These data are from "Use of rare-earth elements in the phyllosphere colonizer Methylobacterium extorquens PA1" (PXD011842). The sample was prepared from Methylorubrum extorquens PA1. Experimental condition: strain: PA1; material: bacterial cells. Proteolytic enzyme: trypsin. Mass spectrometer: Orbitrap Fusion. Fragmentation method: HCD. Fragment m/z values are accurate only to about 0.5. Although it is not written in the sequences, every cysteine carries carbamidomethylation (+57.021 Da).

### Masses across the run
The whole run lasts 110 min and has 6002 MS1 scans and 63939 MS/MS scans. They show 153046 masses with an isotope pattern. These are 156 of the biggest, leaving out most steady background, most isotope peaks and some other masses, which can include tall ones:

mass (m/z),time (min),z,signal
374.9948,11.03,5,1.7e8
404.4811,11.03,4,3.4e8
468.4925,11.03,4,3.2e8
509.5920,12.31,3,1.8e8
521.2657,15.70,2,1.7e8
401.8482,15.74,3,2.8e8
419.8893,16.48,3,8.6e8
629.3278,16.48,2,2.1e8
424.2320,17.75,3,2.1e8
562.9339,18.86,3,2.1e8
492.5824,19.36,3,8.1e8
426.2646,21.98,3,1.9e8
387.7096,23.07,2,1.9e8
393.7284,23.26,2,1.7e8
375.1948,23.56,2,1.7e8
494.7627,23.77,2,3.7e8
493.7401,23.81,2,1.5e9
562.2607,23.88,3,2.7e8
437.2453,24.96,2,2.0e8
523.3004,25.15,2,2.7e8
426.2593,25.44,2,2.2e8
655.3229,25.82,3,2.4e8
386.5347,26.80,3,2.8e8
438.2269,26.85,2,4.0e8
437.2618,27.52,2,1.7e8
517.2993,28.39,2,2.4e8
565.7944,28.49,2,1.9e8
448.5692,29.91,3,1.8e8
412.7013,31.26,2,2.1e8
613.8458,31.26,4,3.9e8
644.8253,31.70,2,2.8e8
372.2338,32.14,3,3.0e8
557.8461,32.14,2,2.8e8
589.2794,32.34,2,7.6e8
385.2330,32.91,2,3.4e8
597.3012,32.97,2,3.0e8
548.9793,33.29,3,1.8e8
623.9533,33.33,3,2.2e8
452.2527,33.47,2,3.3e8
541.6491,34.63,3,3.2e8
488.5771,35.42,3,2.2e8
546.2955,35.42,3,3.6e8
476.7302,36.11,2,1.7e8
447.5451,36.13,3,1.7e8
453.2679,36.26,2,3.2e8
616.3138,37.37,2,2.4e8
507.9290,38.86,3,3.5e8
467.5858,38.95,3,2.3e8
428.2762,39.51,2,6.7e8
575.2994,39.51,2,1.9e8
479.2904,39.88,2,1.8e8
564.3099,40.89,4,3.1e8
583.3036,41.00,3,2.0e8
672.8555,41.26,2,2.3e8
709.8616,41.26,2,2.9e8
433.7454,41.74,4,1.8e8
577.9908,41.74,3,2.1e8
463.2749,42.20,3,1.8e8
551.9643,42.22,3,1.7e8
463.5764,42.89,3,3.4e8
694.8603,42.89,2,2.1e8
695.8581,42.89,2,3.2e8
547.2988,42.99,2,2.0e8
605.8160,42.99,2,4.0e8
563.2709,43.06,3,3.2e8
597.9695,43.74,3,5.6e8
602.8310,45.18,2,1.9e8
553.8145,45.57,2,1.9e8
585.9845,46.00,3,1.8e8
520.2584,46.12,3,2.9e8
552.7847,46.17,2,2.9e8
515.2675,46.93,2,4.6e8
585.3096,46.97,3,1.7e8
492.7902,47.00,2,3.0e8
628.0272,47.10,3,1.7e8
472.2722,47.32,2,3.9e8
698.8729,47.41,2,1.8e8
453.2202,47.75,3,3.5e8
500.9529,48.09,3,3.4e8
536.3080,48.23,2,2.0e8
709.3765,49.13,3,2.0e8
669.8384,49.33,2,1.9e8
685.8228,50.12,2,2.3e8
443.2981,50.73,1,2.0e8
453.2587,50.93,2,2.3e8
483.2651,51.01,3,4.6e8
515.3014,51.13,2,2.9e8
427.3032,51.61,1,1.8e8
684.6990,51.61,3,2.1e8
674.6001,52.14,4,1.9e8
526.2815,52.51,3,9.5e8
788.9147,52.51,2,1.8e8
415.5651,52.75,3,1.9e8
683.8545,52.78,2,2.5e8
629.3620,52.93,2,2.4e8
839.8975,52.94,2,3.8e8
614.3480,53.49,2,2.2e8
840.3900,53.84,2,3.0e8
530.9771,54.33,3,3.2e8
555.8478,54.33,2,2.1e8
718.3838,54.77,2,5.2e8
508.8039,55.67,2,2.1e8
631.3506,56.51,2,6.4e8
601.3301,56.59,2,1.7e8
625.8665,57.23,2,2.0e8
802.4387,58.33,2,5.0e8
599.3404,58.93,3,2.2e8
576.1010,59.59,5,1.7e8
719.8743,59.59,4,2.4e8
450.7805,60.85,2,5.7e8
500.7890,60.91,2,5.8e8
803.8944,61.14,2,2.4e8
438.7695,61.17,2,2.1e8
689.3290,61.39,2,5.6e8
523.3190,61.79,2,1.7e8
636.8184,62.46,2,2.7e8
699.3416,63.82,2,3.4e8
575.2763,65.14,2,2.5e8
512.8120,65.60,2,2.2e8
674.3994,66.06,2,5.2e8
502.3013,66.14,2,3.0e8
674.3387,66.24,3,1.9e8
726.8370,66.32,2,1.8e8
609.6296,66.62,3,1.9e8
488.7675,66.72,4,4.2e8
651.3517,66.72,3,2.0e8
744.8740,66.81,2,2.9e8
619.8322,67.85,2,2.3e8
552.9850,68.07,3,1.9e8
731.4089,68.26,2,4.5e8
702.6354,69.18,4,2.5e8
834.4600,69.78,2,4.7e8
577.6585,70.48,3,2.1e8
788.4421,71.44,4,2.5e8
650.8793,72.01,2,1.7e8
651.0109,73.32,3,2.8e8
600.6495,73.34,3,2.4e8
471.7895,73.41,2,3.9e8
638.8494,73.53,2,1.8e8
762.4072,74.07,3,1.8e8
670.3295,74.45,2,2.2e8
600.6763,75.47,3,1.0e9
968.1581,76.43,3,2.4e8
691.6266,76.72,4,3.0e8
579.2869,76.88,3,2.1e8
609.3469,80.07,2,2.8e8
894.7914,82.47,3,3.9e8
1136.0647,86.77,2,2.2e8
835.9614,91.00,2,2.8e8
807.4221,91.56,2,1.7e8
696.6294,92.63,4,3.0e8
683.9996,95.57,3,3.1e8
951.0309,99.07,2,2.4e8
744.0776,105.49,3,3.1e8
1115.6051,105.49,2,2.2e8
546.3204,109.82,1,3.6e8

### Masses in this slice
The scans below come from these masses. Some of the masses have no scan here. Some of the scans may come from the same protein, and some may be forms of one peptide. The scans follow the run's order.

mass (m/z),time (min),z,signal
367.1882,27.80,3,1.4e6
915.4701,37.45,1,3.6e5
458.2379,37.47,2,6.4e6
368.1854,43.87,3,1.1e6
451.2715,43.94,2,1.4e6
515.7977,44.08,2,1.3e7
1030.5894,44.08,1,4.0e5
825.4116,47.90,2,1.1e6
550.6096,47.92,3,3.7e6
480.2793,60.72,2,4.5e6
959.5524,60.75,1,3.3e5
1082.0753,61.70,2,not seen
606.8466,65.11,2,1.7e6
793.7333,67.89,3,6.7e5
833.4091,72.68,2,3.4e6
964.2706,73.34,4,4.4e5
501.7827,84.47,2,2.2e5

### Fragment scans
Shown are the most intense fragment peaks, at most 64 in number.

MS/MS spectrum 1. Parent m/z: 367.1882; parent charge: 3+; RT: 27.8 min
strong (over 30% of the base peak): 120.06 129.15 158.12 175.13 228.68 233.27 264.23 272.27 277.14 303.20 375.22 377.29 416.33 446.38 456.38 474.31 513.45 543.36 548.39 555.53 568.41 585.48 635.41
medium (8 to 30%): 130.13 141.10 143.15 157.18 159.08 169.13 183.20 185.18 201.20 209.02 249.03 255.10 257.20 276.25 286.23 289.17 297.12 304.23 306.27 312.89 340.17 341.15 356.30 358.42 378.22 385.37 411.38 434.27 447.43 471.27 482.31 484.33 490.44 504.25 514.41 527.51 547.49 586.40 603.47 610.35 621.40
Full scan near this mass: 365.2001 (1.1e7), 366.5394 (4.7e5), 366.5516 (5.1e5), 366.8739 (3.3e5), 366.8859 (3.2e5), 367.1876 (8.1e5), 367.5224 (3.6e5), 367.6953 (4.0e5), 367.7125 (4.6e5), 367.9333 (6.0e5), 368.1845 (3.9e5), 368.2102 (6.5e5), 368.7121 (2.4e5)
Labelled peaks:
175.13 y1
306.27 y2
377.29 y3
490.44 y4
446.38 y9++
209.02 b2
340.17 b3
482.31 b5
277.14 b6++
610.35 b7
289.17 y2-NH3
378.22 y3 isotope
Ranked matches: {"AHMAAAGLAMR": 0.99}
Protein: Imidazole glycerol phosphate synthase subunit HisF (hisF, A9W5U0, Methylorubrum extorquens)

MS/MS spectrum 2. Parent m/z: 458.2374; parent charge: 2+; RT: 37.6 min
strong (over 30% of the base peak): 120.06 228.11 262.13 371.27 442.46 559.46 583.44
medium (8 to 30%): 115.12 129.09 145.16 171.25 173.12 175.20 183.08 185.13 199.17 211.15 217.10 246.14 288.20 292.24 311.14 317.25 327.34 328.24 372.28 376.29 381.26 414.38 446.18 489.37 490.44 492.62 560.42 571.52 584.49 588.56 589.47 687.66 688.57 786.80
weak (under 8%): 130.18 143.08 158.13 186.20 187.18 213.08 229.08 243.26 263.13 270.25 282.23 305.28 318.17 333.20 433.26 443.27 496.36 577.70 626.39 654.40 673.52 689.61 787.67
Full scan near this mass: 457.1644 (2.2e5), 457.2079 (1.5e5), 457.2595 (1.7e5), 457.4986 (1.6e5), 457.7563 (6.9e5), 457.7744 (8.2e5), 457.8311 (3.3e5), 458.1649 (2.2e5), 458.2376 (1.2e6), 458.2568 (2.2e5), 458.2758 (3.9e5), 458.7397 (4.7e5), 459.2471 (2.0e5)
Labelled peaks:
175.20 y1
371.27 y3
583.44 y5
292.24 y5++
654.40 y6
115.12 b2
262.13 b3
333.20 b4
158.13 y1-NH3
305.28 a4
120.06 imm(F)
372.28 y3 isotope
584.49 y5 isotope
Ranked matches: {"GGFAPDPVR": 0.99}
Protein: Pyridoxine 5'-phosphate synthase (pdxJ, A0A2N9AS72, Methylorubrum extorquens)

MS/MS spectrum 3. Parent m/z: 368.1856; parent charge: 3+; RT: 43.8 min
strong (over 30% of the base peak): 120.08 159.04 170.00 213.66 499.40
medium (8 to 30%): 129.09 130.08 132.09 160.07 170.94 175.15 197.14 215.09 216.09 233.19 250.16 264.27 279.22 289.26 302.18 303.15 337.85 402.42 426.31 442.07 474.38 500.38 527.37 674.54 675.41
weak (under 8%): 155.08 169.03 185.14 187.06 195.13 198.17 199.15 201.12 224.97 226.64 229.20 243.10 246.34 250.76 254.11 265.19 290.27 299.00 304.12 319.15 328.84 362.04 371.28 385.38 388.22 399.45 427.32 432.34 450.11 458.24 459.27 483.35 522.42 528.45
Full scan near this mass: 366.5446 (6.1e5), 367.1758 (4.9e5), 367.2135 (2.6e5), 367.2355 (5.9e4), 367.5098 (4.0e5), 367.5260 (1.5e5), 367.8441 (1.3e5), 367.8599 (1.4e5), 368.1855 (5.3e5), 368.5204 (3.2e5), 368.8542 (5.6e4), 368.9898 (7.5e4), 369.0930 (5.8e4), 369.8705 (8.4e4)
Labelled peaks:
175.15 y1
289.26 y3
426.31 y4
213.66 y4++
527.37 y5
264.27 y5++
674.54 y6
337.85 y6++
120.08 imm(F)
159.04 imm(W)
528.45 y5 isotope
Ranked matches: {"WEIFTHGGR": 0.99}
Protein: Imidazole glycerol phosphate synthase subunit HisF (hisF, A9W5U0, Methylorubrum extorquens)

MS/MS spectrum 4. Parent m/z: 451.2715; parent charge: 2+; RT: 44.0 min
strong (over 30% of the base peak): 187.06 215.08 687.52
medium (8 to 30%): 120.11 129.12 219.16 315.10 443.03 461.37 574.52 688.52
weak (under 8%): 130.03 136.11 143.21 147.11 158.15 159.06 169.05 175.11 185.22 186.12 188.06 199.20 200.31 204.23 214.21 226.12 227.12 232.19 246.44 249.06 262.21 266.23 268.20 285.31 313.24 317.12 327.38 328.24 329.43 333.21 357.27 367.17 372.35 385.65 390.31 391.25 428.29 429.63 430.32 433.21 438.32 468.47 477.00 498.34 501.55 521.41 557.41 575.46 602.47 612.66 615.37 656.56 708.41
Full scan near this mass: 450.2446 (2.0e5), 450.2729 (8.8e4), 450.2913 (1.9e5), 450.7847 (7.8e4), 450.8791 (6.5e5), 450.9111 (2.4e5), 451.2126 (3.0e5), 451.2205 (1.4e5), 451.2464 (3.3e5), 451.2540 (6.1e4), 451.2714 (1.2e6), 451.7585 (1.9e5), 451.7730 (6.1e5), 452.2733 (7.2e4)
Labelled peaks:
147.11 y1
262.21 y2
333.21 y3
390.31 y4
461.37 y5
574.52 y6
687.52 y7
215.08 b2
328.24 b3
129.12 y1-H2O
315.10 y3-H2O
372.35 y4-H2O
557.41 y6-NH3
187.06 a2
391.25 y4 isotope
575.46 y6 isotope
688.52 y7 isotope
Ranked matches: {"TLLLAGADK": 0.99}
Protein: Imidazole glycerol phosphate synthase subunit HisF (hisF, A9W5U0, Methylorubrum extorquens)

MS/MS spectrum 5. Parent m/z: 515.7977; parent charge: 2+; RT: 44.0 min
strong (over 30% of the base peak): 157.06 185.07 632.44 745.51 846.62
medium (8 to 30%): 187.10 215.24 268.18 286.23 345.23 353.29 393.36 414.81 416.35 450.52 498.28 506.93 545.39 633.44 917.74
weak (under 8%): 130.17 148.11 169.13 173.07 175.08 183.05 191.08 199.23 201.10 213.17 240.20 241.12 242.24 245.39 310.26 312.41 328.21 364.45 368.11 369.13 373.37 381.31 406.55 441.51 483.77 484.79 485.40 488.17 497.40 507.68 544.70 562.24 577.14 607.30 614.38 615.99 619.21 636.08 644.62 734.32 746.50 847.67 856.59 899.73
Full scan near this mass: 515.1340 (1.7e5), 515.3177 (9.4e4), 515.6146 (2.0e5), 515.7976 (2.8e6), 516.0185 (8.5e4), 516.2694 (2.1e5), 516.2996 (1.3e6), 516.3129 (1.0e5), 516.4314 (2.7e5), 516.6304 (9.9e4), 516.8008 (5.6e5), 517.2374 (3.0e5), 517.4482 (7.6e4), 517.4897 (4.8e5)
Labelled peaks:
345.23 y3
416.35 y4
545.39 y5
632.44 y6
745.51 y7
846.62 y8
917.74 y9
185.07 b2
286.23 b3
856.59 b9
614.38 y6-H2O
414.81 y8-H2O++
450.52 y9-H2O++
268.18 b3-H2O
381.31 b4-H2O
157.06 a2 or y1-H2O
506.93 parent-H2O++
633.44 y6 isotope
746.50 y7 isotope
847.67 y8 isotope
Ranked matches: {"IATLSEAGIR": 0.99}
Protein: Pyridoxine 5'-phosphate synthase (pdxJ, A0A2N9AS72, Methylorubrum extorquens)

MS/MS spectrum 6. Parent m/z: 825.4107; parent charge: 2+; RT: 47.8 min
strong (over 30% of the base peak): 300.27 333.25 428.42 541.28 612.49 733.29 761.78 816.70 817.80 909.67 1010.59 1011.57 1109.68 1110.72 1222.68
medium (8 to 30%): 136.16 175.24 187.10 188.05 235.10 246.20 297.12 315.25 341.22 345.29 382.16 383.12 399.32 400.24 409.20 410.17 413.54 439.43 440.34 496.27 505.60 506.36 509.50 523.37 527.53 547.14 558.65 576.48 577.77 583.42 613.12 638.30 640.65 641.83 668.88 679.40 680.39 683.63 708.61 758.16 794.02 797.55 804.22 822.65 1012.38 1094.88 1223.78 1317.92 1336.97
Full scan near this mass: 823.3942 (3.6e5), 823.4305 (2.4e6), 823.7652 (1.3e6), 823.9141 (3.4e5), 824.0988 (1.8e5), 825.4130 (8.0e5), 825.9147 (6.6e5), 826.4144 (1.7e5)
Labelled peaks:
175.24 y1
333.25 y3
576.48 y5
822.65 y7
909.67 y8
1010.59 y9
1109.68 y10
1222.68 y11
733.29 y13++
761.78 y14++
315.25 b4
428.42 b5
541.28 b6
640.65 b7
297.12 b4-H2O
523.37 b6-H2O
400.24 a5
1317.92 b13 or y12-H2O
816.70 parent-H2O++
1011.57 y9 isotope
1223.78 y11 isotope
Ranked matches: {"GAGELLVTSMDKDGTR": 0.99}
Protein: Imidazole glycerol phosphate synthase subunit HisF (hisF, A9W5U0, Methylorubrum extorquens)

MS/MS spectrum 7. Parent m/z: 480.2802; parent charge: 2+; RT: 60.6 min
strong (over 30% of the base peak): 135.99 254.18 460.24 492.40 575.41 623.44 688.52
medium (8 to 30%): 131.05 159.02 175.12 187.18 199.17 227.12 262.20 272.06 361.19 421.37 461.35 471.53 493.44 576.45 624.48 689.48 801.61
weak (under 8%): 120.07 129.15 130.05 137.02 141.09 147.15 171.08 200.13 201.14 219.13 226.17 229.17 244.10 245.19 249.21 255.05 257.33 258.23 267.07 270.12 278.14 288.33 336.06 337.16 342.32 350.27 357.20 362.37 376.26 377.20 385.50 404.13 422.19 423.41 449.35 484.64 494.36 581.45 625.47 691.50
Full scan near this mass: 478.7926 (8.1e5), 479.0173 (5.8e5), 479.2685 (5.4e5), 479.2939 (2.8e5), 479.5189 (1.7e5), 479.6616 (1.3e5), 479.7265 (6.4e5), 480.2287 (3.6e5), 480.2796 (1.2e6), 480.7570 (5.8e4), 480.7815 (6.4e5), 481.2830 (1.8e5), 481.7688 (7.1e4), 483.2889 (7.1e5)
Labelled peaks:
175.12 y1
262.20 y2
361.19 y3
460.24 y4
575.41 y5
688.52 y6
801.61 y7
159.02 b2
272.06 b3
141.09 b2-H2O
254.18 b3-H2O
581.45 b6-H2O
131.05 a2
471.53 parent-H2O++
362.37 y3 isotope
461.35 y4 isotope
576.45 y5 isotope
689.48 y6 isotope
Ranked matches: {"GTLLDVVSR": 0.99}
Protein: Imidazole glycerol phosphate synthase subunit HisF (hisF, A9W5U0, Methylorubrum extorquens)

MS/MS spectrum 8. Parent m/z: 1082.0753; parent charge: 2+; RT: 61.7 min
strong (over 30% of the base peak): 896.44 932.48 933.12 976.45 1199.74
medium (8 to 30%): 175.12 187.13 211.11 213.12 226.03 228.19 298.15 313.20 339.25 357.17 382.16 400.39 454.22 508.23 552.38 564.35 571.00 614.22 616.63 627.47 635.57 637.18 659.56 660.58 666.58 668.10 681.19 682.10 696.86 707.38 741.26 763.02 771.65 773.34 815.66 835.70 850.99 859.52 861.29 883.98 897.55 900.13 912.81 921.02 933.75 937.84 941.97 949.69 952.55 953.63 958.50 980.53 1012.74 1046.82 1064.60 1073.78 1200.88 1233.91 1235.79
Labelled peaks:
175.12 y1
627.47 y7
1199.74 y13
883.98 y20++
932.48 y21++
976.45 y22++
213.12 b2
454.22 b5
228.19 y2-H2O
552.38 y6-H2O
896.44 y10-H2O
564.35 b7-H2O
897.55 y10-H2O isotope
1200.88 y13 isotope
Ranked matches: {"VLSPGAGPDAVSTPVSTGPGIGAR": 0.90}
Protein: Uncharacterized protein (TK0001_0115, A0A2N9AH90, Methylorubrum extorquens)

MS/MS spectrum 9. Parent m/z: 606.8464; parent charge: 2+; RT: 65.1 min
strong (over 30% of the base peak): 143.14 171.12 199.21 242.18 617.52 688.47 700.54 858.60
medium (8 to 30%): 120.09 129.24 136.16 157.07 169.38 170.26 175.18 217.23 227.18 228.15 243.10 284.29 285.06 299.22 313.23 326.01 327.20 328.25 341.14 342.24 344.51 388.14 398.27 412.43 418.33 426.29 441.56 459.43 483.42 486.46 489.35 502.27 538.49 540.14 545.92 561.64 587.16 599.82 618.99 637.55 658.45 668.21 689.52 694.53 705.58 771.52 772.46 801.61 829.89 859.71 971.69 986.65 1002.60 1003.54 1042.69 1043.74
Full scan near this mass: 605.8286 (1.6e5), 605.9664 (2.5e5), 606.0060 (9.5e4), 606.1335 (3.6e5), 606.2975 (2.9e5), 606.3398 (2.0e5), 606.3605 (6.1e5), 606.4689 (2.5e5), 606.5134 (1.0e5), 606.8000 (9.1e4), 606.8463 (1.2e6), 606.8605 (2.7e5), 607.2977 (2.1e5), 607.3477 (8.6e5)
Labelled peaks:
175.18 y1
418.33 y3
489.35 y4
617.52 y5
688.47 y6
801.61 y7
858.60 y8
971.69 y9
486.46 y9++
1042.69 y10
171.12 b2
242.18 b3
412.43 b5
143.14 a2
689.52 y6 isotope
859.71 y8 isotope
1043.74 y10 isotope
Ranked matches: {"AVALGLAQAGWR": 0.99}
Protein: SDR family oxidoreductase (KEC54_25270, A0AAX3WDN3, Methylorubrum extorquens)

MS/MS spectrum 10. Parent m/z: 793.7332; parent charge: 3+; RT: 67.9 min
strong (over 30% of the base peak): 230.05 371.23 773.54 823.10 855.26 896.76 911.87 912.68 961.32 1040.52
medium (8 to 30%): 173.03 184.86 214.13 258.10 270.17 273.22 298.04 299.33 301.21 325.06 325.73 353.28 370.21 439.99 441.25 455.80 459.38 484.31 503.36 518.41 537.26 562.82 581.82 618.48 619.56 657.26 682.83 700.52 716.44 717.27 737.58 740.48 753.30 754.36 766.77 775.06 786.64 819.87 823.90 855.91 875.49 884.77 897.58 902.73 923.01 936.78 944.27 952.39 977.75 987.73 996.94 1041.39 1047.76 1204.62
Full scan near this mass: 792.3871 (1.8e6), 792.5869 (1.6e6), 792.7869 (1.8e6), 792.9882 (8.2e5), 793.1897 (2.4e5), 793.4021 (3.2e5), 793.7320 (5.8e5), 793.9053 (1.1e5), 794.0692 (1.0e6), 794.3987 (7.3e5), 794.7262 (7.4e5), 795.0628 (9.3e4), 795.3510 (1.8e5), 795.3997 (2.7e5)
Labelled peaks:
503.36 y5
371.23 y7++
439.99 y8++
740.48 y13++
855.26 y16++
911.87 y17++
961.32 y18++
996.94 y19++
1040.52 y20++
173.03 b2
230.05 b3
301.21 b4
370.21 b5-H2O
441.25 b6-H2O
819.87 b17++ or y15++
Ranked matches: {"DGGASAVLAASIFHFGHHTVGEAK": 0.90}
Protein: Imidazole glycerol phosphate synthase subunit HisF (hisF, A9W5U0, Methylorubrum extorquens)

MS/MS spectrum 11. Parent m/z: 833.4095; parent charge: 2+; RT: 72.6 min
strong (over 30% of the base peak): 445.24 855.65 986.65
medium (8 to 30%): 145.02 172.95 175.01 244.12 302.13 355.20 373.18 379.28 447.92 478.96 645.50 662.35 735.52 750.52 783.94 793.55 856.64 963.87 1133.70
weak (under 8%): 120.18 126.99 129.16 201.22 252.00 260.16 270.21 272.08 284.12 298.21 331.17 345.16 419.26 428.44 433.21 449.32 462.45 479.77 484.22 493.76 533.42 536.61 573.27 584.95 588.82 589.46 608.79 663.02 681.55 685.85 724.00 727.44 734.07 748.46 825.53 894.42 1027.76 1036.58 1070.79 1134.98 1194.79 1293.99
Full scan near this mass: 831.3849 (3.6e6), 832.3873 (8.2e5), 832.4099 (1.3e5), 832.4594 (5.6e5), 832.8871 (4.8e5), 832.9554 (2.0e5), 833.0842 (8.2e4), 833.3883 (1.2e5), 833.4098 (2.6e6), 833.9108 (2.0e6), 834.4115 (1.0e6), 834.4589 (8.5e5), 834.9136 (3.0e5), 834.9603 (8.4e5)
Labelled peaks:
175.01 y1
331.17 y3
445.24 y5
645.50 y7
855.65 y9
986.65 y10
493.76 y10++
1133.70 y11
172.95 b2
302.13 b3
373.18 b4
284.12 b3-H2O
355.20 b4-H2O
662.35 b6-H2O
793.55 b7-H2O
145.02 a2
345.16 a4
120.18 imm(F)
856.64 y9 isotope
Ranked matches: {"TAEACFMPLTVGGGVR": 0.99}
Protein: Imidazole glycerol phosphate synthase subunit HisF (hisF, A9W5U0, Methylorubrum extorquens)

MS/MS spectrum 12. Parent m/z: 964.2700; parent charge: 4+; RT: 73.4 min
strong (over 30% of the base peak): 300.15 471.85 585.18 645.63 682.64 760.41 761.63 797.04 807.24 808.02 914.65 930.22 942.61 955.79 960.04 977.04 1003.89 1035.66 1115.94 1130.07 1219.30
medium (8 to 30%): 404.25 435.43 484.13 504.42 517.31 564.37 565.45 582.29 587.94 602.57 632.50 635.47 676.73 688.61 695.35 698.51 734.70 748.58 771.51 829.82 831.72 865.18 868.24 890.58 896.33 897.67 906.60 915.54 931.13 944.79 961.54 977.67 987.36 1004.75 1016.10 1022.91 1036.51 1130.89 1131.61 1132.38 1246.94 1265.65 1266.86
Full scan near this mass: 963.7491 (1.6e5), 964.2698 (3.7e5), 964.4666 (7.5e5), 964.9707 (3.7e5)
Labelled peaks: none made
Ranked matches: none found

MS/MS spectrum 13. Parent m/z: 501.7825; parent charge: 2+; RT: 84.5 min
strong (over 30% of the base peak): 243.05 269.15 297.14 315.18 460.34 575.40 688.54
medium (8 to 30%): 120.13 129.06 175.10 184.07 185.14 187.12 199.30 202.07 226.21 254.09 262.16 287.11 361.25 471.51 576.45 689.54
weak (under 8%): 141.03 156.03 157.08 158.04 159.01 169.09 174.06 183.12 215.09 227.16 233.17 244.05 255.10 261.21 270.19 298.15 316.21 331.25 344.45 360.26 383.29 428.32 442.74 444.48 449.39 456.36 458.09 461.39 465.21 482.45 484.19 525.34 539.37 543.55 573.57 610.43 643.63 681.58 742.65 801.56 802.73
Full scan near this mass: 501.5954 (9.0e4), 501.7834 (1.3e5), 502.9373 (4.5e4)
Compared with scan 7, this peptide measures about 43.00 Da heavier. Shared peaks include scan 7's y1, y2, y3, y4, y5, y6 and y7. Moved by the same mass: that scan's b2 to 202.07, b3 to 315.18.
Labelled peaks:
175.10 y1
262.16 y2
361.25 y3
460.34 y4
575.40 y5
688.54 y6
801.56 y7
202.07 b2
315.18 b3
428.32 b4
184.07 b2-H2O
297.14 b3-H2O
525.34 b5-H2O
174.06 a2
287.11 a3
461.39 y4 isotope
576.45 y5 isotope
689.54 y6 isotope
802.73 y7 isotope
Ranked matches: {"(+43.01)-GTLLDVVSR": 0.70}
Protein: Imidazole glycerol phosphate synthase subunit HisF (hisF, A9W5U0, Methylorubrum extorquens), if the peptide is right

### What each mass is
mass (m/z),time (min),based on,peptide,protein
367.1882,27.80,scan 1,AHMAAAGLAMR,hisF
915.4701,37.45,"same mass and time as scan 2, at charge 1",GGFAPDPVR,pdxJ
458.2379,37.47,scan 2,GGFAPDPVR,pdxJ
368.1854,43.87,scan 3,WEIFTHGGR,hisF
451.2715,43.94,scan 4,TLLLAGADK,hisF
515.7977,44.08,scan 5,IATLSEAGIR,pdxJ
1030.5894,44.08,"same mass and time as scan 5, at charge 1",IATLSEAGIR,pdxJ
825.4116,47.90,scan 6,GAGELLVTSMDKDGTR,hisF
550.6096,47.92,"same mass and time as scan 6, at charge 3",GAGELLVTSMDKDGTR,hisF
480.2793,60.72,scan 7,GTLLDVVSR,hisF
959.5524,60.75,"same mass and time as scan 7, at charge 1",GTLLDVVSR,hisF
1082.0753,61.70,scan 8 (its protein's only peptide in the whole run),VLSPGAGPDAVSTPVSTGPGIGAR,Uncharacterized protein (A0A2N9AH90) (rests on one peptide)
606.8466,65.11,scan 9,AVALGLAQAGWR,SDR family oxidoreductase (A0AAX3WDN3)
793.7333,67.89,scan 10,DGGASAVLAASIFHFGHHTVGEAK,hisF
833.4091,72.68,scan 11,TAEACFMPLTVGGGVR,hisF
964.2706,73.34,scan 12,unlabelled,-
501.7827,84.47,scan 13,(+43.01)-GTLLDVVSR (uncertain),"hisF, if the peptide is right"

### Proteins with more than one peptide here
- Scans 1, 3, 4, 6, 7, 10 and 11: 7 peptides of Imidazole glycerol phosphate synthase subunit HisF (hisF, A9W5U0, Methylorubrum extorquens). These scans cover residues 60-84, 91-99, 143-151, 169-184 and 221-255 of its 258 residues. Scan 13 may belong here too.
- Scans 2 and 5: 2 peptides of Pyridoxine 5'-phosphate synthase (pdxJ, A0A2N9AS72, Methylorubrum extorquens). These scans cover residues 21-29 and 119-128 of its 249 residues.